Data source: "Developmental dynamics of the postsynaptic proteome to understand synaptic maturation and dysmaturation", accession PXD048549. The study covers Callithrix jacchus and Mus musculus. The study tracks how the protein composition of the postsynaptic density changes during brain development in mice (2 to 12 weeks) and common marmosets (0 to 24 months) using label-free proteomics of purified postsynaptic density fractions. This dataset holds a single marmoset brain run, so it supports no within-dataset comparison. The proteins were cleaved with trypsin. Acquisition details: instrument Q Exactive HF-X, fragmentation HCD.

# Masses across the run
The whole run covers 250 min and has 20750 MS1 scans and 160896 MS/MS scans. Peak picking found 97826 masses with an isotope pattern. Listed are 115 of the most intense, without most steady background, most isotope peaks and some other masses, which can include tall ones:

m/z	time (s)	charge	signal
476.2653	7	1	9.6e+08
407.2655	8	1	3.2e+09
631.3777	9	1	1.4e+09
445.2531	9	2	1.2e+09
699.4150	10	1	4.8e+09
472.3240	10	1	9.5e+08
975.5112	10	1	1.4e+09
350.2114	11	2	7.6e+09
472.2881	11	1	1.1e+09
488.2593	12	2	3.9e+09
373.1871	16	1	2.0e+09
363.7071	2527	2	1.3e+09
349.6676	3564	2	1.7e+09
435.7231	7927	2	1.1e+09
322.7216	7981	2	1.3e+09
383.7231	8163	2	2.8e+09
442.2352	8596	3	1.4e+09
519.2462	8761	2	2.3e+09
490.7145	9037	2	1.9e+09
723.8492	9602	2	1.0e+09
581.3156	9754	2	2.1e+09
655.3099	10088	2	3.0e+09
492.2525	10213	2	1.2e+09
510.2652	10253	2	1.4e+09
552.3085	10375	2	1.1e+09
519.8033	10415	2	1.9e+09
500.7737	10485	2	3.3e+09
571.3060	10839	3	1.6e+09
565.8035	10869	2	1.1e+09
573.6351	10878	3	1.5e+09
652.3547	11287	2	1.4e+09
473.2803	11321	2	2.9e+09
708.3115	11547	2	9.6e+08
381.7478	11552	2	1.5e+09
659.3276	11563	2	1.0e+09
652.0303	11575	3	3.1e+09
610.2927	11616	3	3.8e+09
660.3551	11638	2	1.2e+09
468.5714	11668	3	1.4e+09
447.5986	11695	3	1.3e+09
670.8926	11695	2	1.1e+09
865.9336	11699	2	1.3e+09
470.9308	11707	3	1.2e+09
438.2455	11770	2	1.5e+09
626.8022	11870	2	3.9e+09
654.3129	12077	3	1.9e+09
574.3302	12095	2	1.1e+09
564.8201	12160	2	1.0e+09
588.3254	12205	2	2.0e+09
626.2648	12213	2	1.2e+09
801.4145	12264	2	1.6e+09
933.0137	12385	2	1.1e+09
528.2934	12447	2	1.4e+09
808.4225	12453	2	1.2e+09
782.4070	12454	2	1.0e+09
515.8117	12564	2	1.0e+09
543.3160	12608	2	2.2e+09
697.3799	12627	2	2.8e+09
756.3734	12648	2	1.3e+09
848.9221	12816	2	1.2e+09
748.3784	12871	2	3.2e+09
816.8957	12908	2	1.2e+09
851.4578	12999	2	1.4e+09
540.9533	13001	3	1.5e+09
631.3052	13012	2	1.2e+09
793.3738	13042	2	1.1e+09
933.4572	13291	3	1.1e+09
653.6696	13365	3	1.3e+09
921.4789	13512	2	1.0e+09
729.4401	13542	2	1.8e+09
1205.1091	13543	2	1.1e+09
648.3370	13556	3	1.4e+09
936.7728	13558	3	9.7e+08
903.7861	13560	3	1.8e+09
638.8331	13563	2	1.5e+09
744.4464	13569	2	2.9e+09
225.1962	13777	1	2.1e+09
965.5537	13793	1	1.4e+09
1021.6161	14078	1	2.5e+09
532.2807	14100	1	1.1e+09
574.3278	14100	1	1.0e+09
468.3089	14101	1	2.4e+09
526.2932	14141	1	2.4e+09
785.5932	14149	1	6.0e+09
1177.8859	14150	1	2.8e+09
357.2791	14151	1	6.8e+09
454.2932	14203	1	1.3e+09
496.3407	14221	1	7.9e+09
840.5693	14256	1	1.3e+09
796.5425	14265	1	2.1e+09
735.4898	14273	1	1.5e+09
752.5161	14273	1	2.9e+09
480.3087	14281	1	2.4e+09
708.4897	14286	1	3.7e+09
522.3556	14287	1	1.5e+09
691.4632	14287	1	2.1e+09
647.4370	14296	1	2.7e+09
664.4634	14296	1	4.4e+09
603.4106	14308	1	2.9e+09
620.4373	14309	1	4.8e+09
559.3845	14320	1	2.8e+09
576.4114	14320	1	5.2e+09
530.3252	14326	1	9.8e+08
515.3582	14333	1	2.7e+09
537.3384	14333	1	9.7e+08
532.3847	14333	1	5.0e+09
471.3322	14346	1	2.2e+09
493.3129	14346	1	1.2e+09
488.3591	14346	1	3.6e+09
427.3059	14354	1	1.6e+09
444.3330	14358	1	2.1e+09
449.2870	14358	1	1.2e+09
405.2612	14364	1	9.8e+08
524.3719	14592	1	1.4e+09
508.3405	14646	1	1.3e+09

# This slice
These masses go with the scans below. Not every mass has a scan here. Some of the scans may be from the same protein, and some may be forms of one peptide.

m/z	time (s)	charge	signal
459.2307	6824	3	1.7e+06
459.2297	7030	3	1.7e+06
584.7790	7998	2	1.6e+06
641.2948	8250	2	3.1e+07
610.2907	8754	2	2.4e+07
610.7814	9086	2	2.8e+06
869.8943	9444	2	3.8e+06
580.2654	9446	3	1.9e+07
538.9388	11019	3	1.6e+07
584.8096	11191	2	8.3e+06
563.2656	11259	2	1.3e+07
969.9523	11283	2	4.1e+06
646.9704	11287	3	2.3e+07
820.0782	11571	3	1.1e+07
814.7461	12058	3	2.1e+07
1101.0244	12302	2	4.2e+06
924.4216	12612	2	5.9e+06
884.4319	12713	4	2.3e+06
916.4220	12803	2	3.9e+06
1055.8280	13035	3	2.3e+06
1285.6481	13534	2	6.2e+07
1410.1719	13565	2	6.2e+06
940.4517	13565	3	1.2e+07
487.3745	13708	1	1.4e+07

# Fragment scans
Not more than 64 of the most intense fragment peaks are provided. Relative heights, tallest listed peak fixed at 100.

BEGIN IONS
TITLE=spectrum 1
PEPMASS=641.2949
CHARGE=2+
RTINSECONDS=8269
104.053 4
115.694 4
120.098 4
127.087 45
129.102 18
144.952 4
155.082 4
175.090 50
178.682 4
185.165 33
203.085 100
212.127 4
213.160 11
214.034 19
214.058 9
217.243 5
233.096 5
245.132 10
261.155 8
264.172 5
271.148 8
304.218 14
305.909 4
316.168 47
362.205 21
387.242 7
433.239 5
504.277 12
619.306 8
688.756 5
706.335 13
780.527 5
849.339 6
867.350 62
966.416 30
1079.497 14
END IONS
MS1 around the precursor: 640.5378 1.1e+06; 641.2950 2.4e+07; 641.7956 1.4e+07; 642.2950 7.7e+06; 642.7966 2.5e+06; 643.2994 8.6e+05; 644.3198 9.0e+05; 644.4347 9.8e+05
Candidate peptides:
  AMLVC[Carboxymethyl]SDAATNK	0.99
From: Semaphorin-7A (SEMA7A, U3NLN1)
Annotation:
mz,ion
104.053,immonium M
129.102,y1-H2O
175.090,a2
185.165,internal LV-CO
203.085,b2
213.160,internal LV
245.132,internal ML
261.155,y2
316.168,b3
362.205,y3
433.239,y4
504.277,y5
619.306,y6
706.335,y7
849.339,b8
867.350,y8
966.416,y9
1079.497,y10

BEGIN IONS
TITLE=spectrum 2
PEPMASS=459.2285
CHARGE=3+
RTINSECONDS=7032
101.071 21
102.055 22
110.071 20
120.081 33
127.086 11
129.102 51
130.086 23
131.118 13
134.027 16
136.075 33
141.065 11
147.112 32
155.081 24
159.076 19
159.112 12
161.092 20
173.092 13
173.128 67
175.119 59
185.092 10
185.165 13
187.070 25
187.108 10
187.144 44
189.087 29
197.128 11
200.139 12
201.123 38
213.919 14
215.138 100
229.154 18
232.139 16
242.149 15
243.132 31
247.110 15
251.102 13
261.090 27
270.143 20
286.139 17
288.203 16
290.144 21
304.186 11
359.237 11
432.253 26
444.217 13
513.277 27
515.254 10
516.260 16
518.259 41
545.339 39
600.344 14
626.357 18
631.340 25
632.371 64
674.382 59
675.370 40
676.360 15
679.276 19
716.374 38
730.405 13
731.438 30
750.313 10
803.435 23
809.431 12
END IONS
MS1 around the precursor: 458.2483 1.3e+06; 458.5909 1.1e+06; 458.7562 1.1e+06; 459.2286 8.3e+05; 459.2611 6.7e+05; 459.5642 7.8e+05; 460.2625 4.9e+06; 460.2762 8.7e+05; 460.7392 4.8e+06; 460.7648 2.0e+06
Candidate peptides:
  RGEGLLAC[Carboxymethyl]GTNAR	0.90
From: Semaphorin-7A (SEMA7A, U3NLN1)
Annotation:
mz,ion
102.055,immonium E
175.119,y1
444.217,y4-NH3
513.277,b5
518.259,y5
626.357,b6
679.276,y6
750.313,y7

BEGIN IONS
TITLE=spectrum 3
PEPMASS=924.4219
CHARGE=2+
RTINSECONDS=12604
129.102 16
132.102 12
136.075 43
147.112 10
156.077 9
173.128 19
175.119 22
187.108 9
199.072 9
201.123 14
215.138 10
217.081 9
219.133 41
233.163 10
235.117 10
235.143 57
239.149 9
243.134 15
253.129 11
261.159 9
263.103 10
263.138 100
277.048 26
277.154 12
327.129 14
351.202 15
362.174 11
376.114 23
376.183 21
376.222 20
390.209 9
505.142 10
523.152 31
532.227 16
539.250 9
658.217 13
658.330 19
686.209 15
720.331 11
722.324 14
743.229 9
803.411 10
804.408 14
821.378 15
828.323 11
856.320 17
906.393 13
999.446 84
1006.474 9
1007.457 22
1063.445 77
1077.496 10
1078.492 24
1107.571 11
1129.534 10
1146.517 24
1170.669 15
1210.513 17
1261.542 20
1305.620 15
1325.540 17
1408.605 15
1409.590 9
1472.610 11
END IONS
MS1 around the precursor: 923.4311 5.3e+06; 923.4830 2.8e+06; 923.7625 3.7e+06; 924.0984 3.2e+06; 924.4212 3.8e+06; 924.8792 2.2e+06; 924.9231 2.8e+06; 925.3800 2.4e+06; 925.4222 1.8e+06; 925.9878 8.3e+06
Candidate peptides:
  VYLFDFPEDQNASM[Oxidation]R	0.99
From: Semaphorin-7A (SEMA7A, U3NLN1)
Annotation:
mz,ion
136.075,immonium Y
175.119,y1
235.143,a2
263.138,b2
376.183,internal LFD
376.222,b3
532.227,y9++
539.250,internal YLFD
658.330,y6-CH4SO
722.324,y6
999.446,y9-CH4SO
1063.445,y9
1146.517,y10-CH4SO
1210.513,y10
1261.542,y11-CH4SO
1325.540,y11
1408.605,y12-CH4SO
1472.610,y12

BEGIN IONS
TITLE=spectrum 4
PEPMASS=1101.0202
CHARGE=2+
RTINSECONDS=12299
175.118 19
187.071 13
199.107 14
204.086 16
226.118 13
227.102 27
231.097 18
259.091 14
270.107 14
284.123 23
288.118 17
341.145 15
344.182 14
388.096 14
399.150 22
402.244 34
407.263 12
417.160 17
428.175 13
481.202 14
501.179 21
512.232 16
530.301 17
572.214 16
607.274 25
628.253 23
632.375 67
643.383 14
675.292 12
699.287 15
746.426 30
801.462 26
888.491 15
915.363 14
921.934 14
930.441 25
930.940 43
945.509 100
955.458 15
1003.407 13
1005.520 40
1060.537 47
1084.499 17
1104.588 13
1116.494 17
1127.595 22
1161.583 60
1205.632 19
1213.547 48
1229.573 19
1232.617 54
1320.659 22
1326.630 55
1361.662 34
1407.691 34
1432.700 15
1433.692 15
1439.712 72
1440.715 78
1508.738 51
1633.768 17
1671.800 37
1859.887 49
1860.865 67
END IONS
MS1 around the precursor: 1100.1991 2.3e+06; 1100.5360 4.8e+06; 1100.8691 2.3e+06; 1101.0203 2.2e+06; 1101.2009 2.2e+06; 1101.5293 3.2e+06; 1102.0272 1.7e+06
Candidate peptides:
  GETELYTSDTVMQNPQFIK	0.99
From: Semaphorin-7A (SEMA7A, U3NLN1)
Annotation:
mz,ion
187.071,b2
270.107,b3-H2O
288.118,b3
344.182,internal TEL
399.150,b4-H2O
407.263,y3
417.160,b4
512.232,b5-H2O
632.375,y5
675.292,b6-H2O
1005.520,y8
1104.588,y9
1205.632,y10
1320.659,y11
1407.691,y12
1508.738,y13
1671.800,y14

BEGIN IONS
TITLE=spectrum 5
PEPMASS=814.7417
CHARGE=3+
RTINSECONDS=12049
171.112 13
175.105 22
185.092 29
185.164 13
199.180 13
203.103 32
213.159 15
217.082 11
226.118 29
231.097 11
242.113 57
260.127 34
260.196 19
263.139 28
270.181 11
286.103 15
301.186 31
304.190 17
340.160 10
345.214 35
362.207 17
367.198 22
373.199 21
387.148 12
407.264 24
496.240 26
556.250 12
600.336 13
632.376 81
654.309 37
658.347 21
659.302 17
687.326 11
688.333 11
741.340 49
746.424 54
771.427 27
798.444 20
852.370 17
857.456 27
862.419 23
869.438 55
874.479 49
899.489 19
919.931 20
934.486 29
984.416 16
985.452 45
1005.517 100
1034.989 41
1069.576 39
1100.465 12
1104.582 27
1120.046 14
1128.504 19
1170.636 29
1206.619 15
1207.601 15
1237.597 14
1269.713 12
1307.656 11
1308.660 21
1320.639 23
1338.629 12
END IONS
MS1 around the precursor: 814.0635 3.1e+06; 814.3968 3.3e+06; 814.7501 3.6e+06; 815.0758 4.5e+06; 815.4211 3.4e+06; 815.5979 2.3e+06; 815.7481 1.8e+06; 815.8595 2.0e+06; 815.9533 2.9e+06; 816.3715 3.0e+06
Against scan 4, this peptide measures about 241.18 Da heavier. Recurring here: scan 4's y3, y5, y8, y9 and y11. Moved by the same mass: scan 4's b4 to 658.347 (b6 here).
Candidate peptides:
  IKGETELYTSDTVMQNPQFIK	0.90
From: Semaphorin-7A (SEMA7A, U3NLN1)
Annotation:
mz,ion
260.196,y2
340.160,internal QNP
407.264,y3
632.376,y5
658.347,b6
746.424,y6
771.427,b7
857.456,y7-NH3
874.479,y7
934.486,b8
1005.517,y8
1104.582,y9
1237.597,b11
1320.639,y11
1338.629,b12
Likely interfering peptide: M[Oxidation]TVAHMWFDNQIHEADTTEDQSGTSFDK [z=4] - y4 496.240, b5 556.250, y6 654.309, y7 741.340

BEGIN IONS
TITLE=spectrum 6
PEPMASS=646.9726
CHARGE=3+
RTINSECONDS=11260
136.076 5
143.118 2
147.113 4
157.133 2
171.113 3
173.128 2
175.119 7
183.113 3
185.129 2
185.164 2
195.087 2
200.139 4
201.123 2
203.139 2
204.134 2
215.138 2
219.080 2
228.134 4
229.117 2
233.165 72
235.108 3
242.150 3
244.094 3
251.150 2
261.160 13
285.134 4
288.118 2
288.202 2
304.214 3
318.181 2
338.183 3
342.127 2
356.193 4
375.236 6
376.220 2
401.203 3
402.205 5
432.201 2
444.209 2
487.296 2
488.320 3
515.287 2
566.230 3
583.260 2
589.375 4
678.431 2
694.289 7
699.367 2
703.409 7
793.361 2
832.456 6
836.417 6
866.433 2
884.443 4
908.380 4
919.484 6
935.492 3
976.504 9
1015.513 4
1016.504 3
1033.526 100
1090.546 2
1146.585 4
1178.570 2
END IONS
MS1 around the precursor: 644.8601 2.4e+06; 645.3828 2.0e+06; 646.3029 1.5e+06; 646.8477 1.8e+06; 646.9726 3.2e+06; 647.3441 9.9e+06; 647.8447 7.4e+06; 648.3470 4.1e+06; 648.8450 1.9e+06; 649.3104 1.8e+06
Candidate peptides:
  GHAGQDQVDFGQTELHTV	0.90
From: Semaphorin-7A (SEMA7A, U3NLN1)
Annotation:
mz,ion
195.087,b2
201.123,y2-H2O
338.183,y3-H2O
356.193,y3
566.230,b6
694.289,b7
699.367,y6
793.361,b8
866.433,y8-H2O
884.443,y8
908.380,b9

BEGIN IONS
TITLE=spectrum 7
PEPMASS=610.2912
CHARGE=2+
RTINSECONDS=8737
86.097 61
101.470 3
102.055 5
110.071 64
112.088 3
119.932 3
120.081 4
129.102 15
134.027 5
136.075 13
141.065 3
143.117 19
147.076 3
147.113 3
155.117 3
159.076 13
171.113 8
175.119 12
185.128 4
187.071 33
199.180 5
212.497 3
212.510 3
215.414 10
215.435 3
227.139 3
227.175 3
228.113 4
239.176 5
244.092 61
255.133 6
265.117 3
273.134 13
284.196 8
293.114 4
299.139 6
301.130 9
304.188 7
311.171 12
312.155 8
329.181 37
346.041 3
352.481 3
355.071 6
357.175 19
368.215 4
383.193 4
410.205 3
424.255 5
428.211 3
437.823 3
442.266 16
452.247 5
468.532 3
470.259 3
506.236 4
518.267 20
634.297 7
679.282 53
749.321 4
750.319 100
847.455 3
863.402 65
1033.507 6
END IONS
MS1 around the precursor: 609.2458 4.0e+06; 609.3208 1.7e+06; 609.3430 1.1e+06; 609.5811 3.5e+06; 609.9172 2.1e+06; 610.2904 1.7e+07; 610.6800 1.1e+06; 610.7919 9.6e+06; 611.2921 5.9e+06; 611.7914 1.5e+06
Against scan 2, this peptide measures about 156.10 Da lighter. Recurring here: that scan's y1, y5, y6 and y7. Shifted by that mass: that scan's b5 to 357.175 (b4 here), b6 to 470.259 (b5 here).
Candidate peptides:
  GEGLLAC[Carboxymethyl]GTNAR	0.99
From: Semaphorin-7A (SEMA7A, U3NLN1)
Annotation:
mz,ion
86.097,immonium L/I
102.055,immonium E
112.088,immonium R-NH3
143.117,internal GL-CO
159.076,a2
171.113,internal GL
175.119,y1
185.128,internal LA
187.071,b2
199.180,internal LL-CO
227.175,internal LL
244.092,b3
284.196,internal GLL
329.181,a4
357.175,b4
442.266,a5
452.247,b5-H2O
470.259,b5
518.267,y5
679.282,y6
750.319,y7
863.402,y8
1033.507,y10

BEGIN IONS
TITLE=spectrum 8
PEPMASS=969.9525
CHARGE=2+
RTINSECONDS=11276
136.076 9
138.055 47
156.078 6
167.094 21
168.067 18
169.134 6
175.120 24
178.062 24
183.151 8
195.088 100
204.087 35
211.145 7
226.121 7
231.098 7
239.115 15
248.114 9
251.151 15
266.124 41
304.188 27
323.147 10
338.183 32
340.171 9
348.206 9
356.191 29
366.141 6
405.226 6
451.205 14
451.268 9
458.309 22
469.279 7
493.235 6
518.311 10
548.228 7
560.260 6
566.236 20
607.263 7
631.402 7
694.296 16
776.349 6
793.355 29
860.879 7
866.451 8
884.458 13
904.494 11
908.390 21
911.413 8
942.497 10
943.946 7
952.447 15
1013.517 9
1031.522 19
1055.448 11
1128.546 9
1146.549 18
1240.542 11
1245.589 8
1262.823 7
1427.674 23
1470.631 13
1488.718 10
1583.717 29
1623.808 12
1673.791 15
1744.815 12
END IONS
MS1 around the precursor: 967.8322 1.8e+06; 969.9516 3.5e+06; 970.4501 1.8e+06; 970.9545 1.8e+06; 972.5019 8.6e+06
Same neutral mass as scan 6, at another charge and at about the same time. The peaks in common include that scan's b2, b6, b7, b8, b9, y3 and y8.
Candidate peptides:
  GHAGQDQVDFGQTELHTV	0.99
From: Semaphorin-7A (SEMA7A, U3NLN1)
Annotation:
mz,ion
167.094,a2
195.088,b2
231.098,internal TE
239.115,internal HT
248.114,b3-H2O
251.151,internal LH
266.124,b3
323.147,b4
338.183,y3-H2O
356.191,y3
451.205,b5
451.268,y4-H2O
469.279,y4
548.228,b6-H2O
566.236,b6
694.296,b7
793.355,b8
860.879,b16++
866.451,y8-H2O
884.458,y8
908.390,b9
911.413,b17++
1013.517,y9-H2O
1031.522,y9
1055.448,b10
1128.546,y10-H2O
1146.549,y10
1240.542,b12
1245.589,y11
1470.631,b14
1488.718,y13
1583.717,b15
1673.791,y15
1744.815,y16

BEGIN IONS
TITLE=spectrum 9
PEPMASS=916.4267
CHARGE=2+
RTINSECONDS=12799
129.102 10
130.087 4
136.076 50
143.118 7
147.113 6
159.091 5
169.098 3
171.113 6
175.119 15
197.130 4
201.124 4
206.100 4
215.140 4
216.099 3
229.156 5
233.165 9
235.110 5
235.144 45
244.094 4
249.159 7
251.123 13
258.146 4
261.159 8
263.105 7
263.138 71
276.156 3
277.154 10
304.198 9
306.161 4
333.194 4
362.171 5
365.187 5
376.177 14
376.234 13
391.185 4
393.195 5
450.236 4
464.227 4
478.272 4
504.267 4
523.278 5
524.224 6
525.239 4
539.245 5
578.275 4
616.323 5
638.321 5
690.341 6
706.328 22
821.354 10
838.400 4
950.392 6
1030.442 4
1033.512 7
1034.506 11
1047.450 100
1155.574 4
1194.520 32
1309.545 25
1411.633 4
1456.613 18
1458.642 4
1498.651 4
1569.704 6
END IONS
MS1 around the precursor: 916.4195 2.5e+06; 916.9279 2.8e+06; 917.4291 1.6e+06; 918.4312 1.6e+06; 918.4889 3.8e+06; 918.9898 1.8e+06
Against scan 3, this peptide measures about 15.99 Da lighter. Recurring here: scan 3's b2 and y1. Shifted by that mass, divided by the ion's charge: that scan's y6 to 706.328, y9 to 1047.450, y9++ to 524.224, y10 to 1194.520, y11 to 1309.545.
Candidate peptides:
  VYLFDFPEDQNASMR	0.90
From: Semaphorin-7A (SEMA7A, U3NLN1)
Annotation:
mz,ion
136.076,immonium Y
175.119,y1
216.099,internal DQ-CO
233.165,internal LF-CO
235.144,a2
244.094,internal DQ
249.159,internal YL-CO
261.159,internal LF
263.138,b2
277.154,internal YL
306.161,y2
393.195,y3
464.227,y4
524.224,y9++
539.245,internal YLFD
578.275,y5
638.321,b5
706.328,y6
821.354,y7
950.392,y8
1047.450,y9
1194.520,y10
1309.545,y11
1456.613,y12
1569.704,y13

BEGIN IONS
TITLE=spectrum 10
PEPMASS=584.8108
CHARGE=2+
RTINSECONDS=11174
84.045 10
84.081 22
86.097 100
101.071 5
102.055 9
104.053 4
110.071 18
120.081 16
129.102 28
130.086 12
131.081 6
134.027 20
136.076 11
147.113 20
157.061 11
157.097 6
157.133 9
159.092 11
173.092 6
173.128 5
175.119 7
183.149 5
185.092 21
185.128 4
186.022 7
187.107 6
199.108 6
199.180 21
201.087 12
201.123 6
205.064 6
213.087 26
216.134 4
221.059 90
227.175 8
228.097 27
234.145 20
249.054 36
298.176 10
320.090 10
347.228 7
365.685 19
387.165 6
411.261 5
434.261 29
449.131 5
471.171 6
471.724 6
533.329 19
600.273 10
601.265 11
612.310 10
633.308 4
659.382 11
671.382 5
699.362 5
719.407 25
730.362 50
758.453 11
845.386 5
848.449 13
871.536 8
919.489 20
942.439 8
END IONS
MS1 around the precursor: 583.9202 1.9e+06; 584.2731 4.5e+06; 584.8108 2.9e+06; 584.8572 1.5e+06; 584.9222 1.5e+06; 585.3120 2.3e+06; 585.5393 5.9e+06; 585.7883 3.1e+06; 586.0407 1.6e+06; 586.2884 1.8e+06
Candidate peptides:
  LLPDPSGQWR	0.80
From: Semaphorin-7A (SEMA7A, U3NLN1), if the peptide is right
Annotation:
mz,ion
84.045,immonium Q-NH3
86.097,immonium L/I
101.071,immonium Q
159.092,immonium W
175.119,y1
199.180,a2
227.175,b2
365.685,y6++
471.724,y8++
633.308,y5
730.362,y6
845.386,y7
942.439,y8

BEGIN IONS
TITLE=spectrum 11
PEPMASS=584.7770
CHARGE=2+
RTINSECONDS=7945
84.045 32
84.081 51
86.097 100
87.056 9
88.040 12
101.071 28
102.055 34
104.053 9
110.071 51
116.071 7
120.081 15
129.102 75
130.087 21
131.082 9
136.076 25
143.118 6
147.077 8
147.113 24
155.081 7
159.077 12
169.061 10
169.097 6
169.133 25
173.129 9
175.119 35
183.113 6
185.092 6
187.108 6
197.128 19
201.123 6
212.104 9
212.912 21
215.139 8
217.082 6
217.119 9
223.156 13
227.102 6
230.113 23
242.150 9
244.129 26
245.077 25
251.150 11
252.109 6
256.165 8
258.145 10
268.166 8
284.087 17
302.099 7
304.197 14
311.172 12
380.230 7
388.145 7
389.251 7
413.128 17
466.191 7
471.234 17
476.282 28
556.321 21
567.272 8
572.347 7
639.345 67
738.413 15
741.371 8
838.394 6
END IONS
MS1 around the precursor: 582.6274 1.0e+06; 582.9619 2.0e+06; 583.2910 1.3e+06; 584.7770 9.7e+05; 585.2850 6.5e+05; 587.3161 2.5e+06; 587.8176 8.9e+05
Candidate peptides:
  EGDEVYSTIR	0.99
From: Semaphorin-7A (SEMA7A, U3NLN1)
Annotation:
mz,ion
84.045,immonium E-H2O
86.097,immonium L/I
88.040,immonium D
102.055,a1
136.076,immonium Y
159.077,a2
169.061,b2-H2O
175.119,y1
284.087,b3-H2O
302.099,b3
311.172,y5-H2O++
389.251,y3
413.128,b4-H2O
476.282,y4
639.345,y5
738.413,y6

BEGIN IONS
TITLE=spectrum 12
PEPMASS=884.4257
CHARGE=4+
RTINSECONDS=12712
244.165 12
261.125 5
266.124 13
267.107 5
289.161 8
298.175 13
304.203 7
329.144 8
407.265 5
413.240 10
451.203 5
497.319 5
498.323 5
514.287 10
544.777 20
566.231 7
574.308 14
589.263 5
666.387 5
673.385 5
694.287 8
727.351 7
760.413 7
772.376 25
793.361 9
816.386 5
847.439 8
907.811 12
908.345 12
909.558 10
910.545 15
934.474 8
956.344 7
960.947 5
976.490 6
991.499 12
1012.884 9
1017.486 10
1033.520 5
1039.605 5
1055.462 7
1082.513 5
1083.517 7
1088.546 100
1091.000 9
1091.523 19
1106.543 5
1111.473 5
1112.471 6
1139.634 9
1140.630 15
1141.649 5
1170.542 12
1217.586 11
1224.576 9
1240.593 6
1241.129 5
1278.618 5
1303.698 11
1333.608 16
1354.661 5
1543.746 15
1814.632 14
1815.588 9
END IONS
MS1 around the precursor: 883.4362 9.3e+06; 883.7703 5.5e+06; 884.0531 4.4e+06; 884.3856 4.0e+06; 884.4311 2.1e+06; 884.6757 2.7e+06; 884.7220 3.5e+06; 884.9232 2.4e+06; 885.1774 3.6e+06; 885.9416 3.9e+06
Relative to scan 6, the neutral mass is about 1595.78 Da heavier. Shared peaks include scan 6's b6, b7 and b8.
Candidate peptides:
  GHAGQDQVDFGQTELHTVLFHEPGSSSVWVGGR	0.99
From: Semaphorin-7A (SEMA7A, U3NLN1)
Annotation:
mz,ion
266.124,b3
267.107,internal HE
289.161,y3
329.144,internal PGSS
451.203,b5
544.777,y11++
566.231,b6
574.308,y5
673.385,y6
694.287,b7
760.413,y7
793.361,b8
816.386,b22+++
847.439,y8
934.474,y9
960.947,b18++
976.490,y18++
991.499,y10
1017.486,b19++
1055.462,b10
1082.513,b20-NH3++
1088.546,y11
1091.000,b20++
1112.471,b11
1217.586,y12
1354.661,y13

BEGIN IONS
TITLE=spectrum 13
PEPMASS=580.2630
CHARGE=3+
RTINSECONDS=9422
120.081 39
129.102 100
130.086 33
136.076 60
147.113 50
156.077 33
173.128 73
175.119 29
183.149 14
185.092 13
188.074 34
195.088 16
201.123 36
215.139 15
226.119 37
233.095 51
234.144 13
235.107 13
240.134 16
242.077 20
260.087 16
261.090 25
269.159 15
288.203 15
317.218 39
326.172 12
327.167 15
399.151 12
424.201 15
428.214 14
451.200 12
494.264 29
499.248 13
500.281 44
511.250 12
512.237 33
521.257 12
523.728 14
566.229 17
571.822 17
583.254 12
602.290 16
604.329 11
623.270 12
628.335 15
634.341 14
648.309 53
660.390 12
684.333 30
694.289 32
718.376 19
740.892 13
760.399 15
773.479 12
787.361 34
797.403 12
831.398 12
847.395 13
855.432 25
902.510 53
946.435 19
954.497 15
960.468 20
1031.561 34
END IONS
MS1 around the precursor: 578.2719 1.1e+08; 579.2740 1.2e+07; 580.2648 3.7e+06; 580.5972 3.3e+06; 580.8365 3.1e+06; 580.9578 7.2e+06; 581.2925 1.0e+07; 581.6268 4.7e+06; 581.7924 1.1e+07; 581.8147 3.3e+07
Against scan 8, the neutral mass is about 200.12 Da lighter. Recurring here: that scan's b2, b5, b6 and b7. Shifted by that mass: that scan's y4 to 269.159 (y2 here), y8 to 684.333 (y6 here), y9 to 831.398 (y7 here), y10 to 946.435 (y8 here).
Candidate peptides:
  GHAGQDQVDFGQTELH	0.99
From: Semaphorin-7A (SEMA7A, U3NLN1)
Annotation:
mz,ion
120.081,immonium F
156.077,y1
195.088,b2
269.159,y2
451.200,b5
499.248,y4
566.229,b6
684.333,y6
694.289,b7
831.398,y7
946.435,y8

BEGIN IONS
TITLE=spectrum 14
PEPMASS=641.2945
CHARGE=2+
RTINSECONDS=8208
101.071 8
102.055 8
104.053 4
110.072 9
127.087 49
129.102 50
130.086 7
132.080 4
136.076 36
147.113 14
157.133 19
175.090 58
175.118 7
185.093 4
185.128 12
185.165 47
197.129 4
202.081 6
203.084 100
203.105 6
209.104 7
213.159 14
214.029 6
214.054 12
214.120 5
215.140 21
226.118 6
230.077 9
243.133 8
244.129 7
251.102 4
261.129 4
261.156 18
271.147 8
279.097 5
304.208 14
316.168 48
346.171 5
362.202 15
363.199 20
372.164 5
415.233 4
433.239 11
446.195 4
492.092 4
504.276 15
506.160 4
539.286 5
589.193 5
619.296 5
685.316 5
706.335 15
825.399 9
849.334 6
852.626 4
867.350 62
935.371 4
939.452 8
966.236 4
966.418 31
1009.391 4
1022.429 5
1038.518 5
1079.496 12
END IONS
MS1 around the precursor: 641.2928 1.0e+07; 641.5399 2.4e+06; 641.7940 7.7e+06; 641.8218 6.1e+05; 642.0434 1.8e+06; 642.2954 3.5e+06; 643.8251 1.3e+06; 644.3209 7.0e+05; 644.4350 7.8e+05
The same precursor as scan 1. Recurring here: scan 1's y3, y4, y5, y6, y7, y8, y9 and y10.
Candidate peptides:
  AMLVC[Carboxymethyl]SDAATNK	0.99
From: Semaphorin-7A (SEMA7A, U3NLN1)
Annotation:
mz,ion
104.053,immonium M
129.102,y1-H2O
130.086,y1-NH3
147.113,y1
175.090,a2
185.165,internal LV-CO
203.084,b2
213.159,internal LV
244.129,y2-NH3
261.156,y2
316.168,b3
362.202,y3
415.233,b4
433.239,y4
504.276,y5
619.296,y6
706.335,y7
867.350,y8
966.418,y9
1079.496,y10

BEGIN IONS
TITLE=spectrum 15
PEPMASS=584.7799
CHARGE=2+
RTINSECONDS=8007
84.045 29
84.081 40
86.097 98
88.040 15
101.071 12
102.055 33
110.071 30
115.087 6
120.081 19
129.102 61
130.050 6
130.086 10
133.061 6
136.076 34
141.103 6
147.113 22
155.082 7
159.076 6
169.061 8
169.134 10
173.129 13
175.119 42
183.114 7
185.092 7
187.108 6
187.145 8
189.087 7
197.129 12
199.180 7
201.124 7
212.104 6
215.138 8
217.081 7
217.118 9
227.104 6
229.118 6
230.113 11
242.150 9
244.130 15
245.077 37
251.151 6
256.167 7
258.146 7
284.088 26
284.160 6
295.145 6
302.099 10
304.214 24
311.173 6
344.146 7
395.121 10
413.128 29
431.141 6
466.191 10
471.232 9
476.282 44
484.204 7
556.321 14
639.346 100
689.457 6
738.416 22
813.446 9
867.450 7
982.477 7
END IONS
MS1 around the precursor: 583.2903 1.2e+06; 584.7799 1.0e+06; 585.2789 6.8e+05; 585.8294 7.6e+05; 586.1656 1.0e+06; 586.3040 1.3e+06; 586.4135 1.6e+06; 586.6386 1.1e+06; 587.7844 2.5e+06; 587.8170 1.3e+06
The same precursor as scan 11. Recurring here: that scan's b3, y1, y4, y5 and y6.
Candidate peptides:
  EGDEVYSTIR	0.99
From: Semaphorin-7A (SEMA7A, U3NLN1)
Annotation:
mz,ion
84.045,immonium E-H2O
86.097,immonium L/I
88.040,immonium D
102.055,a1
136.076,immonium Y
159.076,a2
169.061,b2-H2O
175.119,y1
187.145,internal TI-CO
189.087,internal ST
197.129,internal TI-H2O
201.124,internal EV-CO
215.138,internal TI
217.081,internal DE-CO
229.118,internal EV
245.077,internal DE
284.088,b3-H2O
302.099,b3
311.173,y5-H2O++
344.146,internal DEV
413.128,b4-H2O
431.141,b4
476.282,y4
639.346,y5
738.416,y6
867.450,y7
982.477,y8

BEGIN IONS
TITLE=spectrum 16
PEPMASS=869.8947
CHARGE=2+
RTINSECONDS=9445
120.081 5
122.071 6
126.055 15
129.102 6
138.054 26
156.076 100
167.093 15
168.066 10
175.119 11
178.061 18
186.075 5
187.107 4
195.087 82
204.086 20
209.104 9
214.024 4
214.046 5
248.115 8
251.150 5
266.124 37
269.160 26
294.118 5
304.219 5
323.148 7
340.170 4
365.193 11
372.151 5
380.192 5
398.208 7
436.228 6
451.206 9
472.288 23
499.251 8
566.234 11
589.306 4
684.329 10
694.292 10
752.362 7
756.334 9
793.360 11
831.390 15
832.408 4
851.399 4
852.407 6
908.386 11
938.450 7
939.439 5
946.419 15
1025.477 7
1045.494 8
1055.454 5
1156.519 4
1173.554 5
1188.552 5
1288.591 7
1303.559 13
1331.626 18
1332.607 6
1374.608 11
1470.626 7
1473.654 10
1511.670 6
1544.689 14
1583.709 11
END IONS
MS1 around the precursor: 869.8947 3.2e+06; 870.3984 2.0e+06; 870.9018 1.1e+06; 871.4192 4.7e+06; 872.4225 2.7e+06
The same neutral mass as scan 13, at another charge and at about the same time. Shared peaks include scan 13's b6, b7, y1, y2, y4, y6, y7 and y8.
Candidate peptides:
  GHAGQDQVDFGQTELH	0.99
From: Semaphorin-7A (SEMA7A, U3NLN1)
Annotation:
mz,ion
120.081,immonium F
156.076,y1
167.093,a2
195.087,b2
209.104,internal HA
248.115,b3-H2O
251.150,y2-H2O
266.124,b3
269.160,y2
323.148,b4
372.151,internal QDQ
380.192,y3-H2O
398.208,y3
451.206,b5
499.251,y4
566.234,b6
684.329,y6
694.292,b7
793.360,b8
831.390,y7
908.386,b9
946.419,y8
1045.494,y9
1055.454,b10
1156.519,y10-NH3
1173.554,y10
1288.591,y11
1470.626,b14
1473.654,y13
1544.689,y14
1583.709,b15

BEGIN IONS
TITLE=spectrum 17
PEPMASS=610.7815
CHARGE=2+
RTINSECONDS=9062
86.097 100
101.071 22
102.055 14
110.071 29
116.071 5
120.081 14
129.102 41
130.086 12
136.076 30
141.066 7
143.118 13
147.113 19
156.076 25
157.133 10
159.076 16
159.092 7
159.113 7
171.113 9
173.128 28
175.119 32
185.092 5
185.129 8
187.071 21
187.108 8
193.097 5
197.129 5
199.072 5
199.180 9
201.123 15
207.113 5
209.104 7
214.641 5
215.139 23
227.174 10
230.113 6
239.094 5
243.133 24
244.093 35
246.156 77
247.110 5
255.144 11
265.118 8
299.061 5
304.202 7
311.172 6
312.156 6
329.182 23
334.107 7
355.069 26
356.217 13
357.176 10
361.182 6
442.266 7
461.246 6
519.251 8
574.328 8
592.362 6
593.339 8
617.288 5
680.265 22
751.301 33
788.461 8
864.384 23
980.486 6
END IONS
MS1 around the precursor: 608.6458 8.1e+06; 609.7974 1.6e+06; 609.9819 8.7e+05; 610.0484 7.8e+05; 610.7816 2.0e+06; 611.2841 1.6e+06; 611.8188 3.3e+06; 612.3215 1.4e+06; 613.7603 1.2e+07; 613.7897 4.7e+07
Compared with scan 7, this peptide measures about 0.98 Da heavier. Recurring here: that scan's b2, b3, b4 and y1. Shifted by that mass: that scan's y5 to 519.251, y6 to 680.265, y7 to 751.301, y8 to 864.384.
Candidate peptides:
  GEGLLAC[Carboxymethyl]GTN[Deamidated]AR	0.99
From: Semaphorin-7A (SEMA7A, U3NLN1)
Annotation:
mz,ion
86.097,immonium L/I
102.055,immonium E
159.076,a2
175.119,y1
187.071,b2
244.093,b3
246.156,y2
329.182,a4
357.176,b4
361.182,y3
519.251,y5
680.265,y6
751.301,y7
864.384,y8

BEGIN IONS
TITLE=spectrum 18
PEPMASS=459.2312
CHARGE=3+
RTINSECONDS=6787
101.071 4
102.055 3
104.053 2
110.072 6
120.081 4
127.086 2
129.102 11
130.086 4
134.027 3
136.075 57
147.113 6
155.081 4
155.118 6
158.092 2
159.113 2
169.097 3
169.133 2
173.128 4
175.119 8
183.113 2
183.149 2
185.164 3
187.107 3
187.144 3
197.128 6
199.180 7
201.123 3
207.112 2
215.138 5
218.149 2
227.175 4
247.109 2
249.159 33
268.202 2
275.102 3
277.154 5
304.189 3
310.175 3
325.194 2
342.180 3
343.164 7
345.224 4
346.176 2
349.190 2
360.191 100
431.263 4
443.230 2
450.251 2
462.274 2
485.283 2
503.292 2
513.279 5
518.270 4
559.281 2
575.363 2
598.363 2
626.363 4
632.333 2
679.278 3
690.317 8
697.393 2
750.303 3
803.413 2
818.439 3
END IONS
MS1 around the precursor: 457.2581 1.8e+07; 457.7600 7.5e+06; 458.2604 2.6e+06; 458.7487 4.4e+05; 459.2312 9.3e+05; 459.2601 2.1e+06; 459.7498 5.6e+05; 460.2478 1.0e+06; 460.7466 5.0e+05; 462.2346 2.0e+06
Same precursor as scan 2, but 4 min earlier. The peaks in common include that scan's b5, b6, y1, y5 and y6.
Candidate peptides:
  RGEGLLAC[Carboxymethyl]GTNAR	0.90
From: Semaphorin-7A (SEMA7A, U3NLN1)
Annotation:
mz,ion
102.055,immonium E
158.092,y1-NH3
175.119,y1
443.230,y4-H2O
485.283,a5
513.279,b5
518.270,y5
598.363,a6
626.363,b6
679.278,y6
697.393,b7

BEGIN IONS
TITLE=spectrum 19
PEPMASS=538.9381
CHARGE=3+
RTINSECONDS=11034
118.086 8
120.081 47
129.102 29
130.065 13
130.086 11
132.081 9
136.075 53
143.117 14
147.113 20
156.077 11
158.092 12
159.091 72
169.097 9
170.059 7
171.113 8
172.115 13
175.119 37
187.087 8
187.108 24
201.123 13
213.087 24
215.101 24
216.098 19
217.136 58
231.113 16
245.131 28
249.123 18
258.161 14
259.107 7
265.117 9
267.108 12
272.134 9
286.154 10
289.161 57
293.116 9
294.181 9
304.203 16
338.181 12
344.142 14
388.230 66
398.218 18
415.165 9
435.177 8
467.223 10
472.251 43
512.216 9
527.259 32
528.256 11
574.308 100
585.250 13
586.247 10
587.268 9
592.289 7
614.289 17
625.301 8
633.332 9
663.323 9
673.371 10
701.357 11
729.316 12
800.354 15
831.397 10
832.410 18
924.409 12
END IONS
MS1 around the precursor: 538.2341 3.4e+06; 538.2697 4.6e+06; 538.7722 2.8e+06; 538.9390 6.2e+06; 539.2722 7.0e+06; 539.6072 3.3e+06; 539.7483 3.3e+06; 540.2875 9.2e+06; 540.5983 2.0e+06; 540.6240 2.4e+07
Against scan 12, the neutral mass is about 1919.88 Da lighter. Recurring here: that scan's y3, y5 and y6.
Candidate peptides:
  LFHEPGSSSVWVGGR	0.99
From: Semaphorin-7A (SEMA7A, U3NLN1)
Annotation:
mz,ion
120.081,immonium F
158.092,y1-NH3
159.091,immonium W
175.119,y1
272.134,y3-NH3
289.161,y3
388.230,y4
398.218,b3
472.251,internal SVWV
527.259,b4
574.308,y5
614.289,b11++
663.323,b6-H2O
673.371,y6
924.409,b9-H2O

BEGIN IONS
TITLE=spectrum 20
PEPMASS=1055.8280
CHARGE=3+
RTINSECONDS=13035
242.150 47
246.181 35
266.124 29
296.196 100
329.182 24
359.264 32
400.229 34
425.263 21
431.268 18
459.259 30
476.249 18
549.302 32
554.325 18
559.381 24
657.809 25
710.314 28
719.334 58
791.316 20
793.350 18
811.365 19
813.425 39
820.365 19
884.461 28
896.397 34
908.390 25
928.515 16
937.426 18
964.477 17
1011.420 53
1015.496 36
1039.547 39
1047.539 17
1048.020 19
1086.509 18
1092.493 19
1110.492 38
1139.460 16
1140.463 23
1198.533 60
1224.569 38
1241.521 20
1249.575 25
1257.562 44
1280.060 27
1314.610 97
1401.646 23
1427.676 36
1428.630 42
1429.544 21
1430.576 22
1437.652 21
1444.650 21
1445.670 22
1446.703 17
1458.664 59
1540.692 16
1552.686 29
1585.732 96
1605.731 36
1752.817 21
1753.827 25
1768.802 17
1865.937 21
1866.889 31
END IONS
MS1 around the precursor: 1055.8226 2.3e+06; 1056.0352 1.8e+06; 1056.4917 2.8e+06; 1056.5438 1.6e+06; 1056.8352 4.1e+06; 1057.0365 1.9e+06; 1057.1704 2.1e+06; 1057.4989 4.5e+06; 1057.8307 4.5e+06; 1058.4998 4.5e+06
Compared with scan 12, this peptide measures about 369.21 Da lighter. The peaks in common include scan 12's b3 and b8. Shifted by that mass: scan 12's y11 to 719.334 (y7 here).
Candidate peptides:
  GHAGQDQVDFGQTELHTVLFHEPGSSSVW	0.60
From: Semaphorin-7A (SEMA7A, U3NLN1), if the peptide is right
Annotation:
mz,ion
266.124,b3
719.334,y7
793.350,b8
908.390,b9
1427.676,y13-H2O

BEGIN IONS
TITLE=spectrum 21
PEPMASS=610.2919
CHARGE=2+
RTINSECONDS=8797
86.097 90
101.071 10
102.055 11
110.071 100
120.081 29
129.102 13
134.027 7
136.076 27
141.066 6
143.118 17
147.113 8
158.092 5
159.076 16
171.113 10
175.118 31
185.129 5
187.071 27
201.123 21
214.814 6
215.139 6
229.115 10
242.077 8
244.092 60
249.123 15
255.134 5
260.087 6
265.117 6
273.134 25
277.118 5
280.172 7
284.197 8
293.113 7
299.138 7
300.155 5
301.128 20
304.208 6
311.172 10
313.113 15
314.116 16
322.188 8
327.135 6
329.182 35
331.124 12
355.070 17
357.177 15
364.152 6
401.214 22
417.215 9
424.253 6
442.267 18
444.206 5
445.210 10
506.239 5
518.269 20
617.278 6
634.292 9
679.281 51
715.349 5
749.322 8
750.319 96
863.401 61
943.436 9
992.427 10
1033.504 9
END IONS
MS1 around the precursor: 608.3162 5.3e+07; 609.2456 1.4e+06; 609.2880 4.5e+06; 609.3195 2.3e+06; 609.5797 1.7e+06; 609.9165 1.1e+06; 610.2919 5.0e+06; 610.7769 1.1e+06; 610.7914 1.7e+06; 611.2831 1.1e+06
Same precursor as scan 7. Shared peaks include that scan's b3, b4, y1, y5, y6, y7, y8 and y10.
Candidate peptides:
  GEGLLAC[Carboxymethyl]GTNAR	0.99
From: Semaphorin-7A (SEMA7A, U3NLN1)
Annotation:
mz,ion
86.097,immonium L/I
102.055,immonium E
143.118,internal GL-CO
158.092,y1-NH3
159.076,a2
171.113,internal GL
175.118,y1
185.129,internal LA
187.071,b2
244.092,b3
284.197,internal GLL
300.155,internal EGL
329.182,a4
357.177,b4
518.269,y5
679.281,y6
750.319,y7
863.401,y8
1033.504,y10

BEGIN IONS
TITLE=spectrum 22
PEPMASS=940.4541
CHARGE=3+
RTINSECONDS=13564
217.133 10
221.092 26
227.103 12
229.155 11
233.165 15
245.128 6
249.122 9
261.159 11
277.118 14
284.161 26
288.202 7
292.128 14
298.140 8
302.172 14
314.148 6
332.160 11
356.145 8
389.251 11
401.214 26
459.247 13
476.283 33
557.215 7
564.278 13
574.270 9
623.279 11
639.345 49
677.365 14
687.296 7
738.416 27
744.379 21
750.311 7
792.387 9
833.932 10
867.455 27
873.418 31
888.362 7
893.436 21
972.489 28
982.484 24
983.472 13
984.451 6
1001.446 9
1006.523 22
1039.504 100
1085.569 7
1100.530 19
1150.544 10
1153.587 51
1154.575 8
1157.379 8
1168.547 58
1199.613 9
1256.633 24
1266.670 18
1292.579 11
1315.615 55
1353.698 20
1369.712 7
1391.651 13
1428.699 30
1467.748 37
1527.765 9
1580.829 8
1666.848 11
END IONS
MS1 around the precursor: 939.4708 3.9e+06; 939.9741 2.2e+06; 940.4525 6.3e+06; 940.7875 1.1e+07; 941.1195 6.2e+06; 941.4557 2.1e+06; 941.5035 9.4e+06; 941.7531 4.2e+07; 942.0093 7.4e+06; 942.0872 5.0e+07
Against scan 15, the neutral mass is about 1650.80 Da heavier. The peaks in common include scan 15's y4, y5, y6, y7 and y8.
Candidate peptides:
  GYAPFSPEENSLVLFEGDEVYSTIR	0.99
From: Semaphorin-7A (SEMA7A, U3NLN1)
Annotation:
mz,ion
217.133,internal PF-CO
221.092,b2
227.103,internal PE
233.165,internal LF-CO
245.128,internal PF
249.122,internal FE-CO
261.159,internal LF
277.118,internal FE
284.161,internal STI-H2O
288.202,y2
292.128,b3
302.172,internal STI
332.160,internal YAP
356.145,internal PEE
389.251,y3
476.283,y4
623.279,b6
639.345,y5
687.296,internal PFSPEE
738.416,y6
867.455,y7
982.484,y8
1039.504,y9
1150.544,y10-H2O
1168.547,y10
1292.579,b12
1315.615,y11
1391.651,b13
1428.699,y12
1527.765,y13

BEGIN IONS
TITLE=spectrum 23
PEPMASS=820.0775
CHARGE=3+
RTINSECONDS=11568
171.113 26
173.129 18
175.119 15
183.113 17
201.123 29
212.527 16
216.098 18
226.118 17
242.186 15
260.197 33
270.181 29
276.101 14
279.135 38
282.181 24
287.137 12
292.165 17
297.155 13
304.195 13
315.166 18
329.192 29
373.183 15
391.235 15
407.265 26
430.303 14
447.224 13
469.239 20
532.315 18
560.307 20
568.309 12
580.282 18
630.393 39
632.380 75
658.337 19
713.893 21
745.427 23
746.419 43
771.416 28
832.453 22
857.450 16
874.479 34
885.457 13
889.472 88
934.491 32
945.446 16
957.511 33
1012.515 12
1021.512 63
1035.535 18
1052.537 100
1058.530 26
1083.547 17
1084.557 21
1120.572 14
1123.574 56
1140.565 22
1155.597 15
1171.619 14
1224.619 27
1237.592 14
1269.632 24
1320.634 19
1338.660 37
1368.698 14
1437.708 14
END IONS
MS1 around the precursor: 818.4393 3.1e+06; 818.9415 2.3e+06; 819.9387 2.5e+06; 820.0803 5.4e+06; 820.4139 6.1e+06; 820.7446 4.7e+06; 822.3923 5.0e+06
Against scan 5, the neutral mass is about 16.01 Da heavier. The peaks in common include scan 5's b7, b8, b11, y2, y3, y5, y6 and y7. Moved by the same mass: that scan's y8 to 1021.512, y9 to 1120.572.
Candidate peptides:
  IKGETELYTSDTVM[Oxidation]QNPQFIK	0.99
From: Semaphorin-7A (SEMA7A, U3NLN1)
Annotation:
mz,ion
242.186,b2
260.197,y2
282.181,b3-NH3
297.155,internal KGE-H2O
315.166,internal KGE
407.265,y3
632.380,y5
658.337,b6
746.419,y6
771.416,b7
857.450,y7-NH3
874.479,y7
934.491,b8
957.511,y8-CH4SO
1021.512,y8
1035.535,b9
1120.572,y9
1237.592,b11
1320.634,b12-H2O
1437.708,b13

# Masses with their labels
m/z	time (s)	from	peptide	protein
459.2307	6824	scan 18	RGEGLLAC[Carboxymethyl]GTNAR	SEMA7A
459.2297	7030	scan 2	RGEGLLAC[Carboxymethyl]GTNAR	SEMA7A
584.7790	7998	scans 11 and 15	EGDEVYSTIR	SEMA7A
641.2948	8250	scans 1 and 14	AMLVC[Carboxymethyl]SDAATNK	SEMA7A
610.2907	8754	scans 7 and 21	GEGLLAC[Carboxymethyl]GTNAR	SEMA7A
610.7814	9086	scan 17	GEGLLAC[Carboxymethyl]GTN[Deamidated]AR	SEMA7A
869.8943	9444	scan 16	GHAGQDQVDFGQTELH	SEMA7A
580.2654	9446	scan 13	GHAGQDQVDFGQTELH	SEMA7A
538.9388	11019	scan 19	LFHEPGSSSVWVGGR	SEMA7A
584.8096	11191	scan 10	LLPDPSGQWR (uncertain)	SEMA7A, if the peptide is right
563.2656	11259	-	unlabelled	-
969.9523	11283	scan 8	GHAGQDQVDFGQTELHTV	SEMA7A
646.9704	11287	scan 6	GHAGQDQVDFGQTELHTV	SEMA7A
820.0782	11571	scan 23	IKGETELYTSDTVM[Oxidation]QNPQFIK	SEMA7A
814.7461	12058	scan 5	IKGETELYTSDTVMQNPQFIK	SEMA7A
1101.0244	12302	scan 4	GETELYTSDTVMQNPQFIK	SEMA7A
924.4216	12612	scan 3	VYLFDFPEDQNASM[Oxidation]R	SEMA7A
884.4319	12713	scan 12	GHAGQDQVDFGQTELHTVLFHEPGSSSVWVGGR	SEMA7A
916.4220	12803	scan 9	VYLFDFPEDQNASMR	SEMA7A
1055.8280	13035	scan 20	GHAGQDQVDFGQTELHTVLFHEPGSSSVW (uncertain)	SEMA7A, if the peptide is right
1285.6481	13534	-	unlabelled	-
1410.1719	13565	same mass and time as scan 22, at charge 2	GYAPFSPEENSLVLFEGDEVYSTIR	SEMA7A
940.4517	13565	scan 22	GYAPFSPEENSLVLFEGDEVYSTIR	SEMA7A
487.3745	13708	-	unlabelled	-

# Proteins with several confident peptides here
- Scans 1, 2, 3, 4, 5, 6, 7, 8, 9, 11, 12, 13, 14, 15, 16, 17, 18, 19, 21, 22 and 23: 12 peptides of Semaphorin-7A (SEMA7A, U3NLN1). These scans cover residues 56-88, 91-105, 132-144, 164-188, 202-222 and 283-294 of its 662 residues. Scans 10 and 20 may belong here too.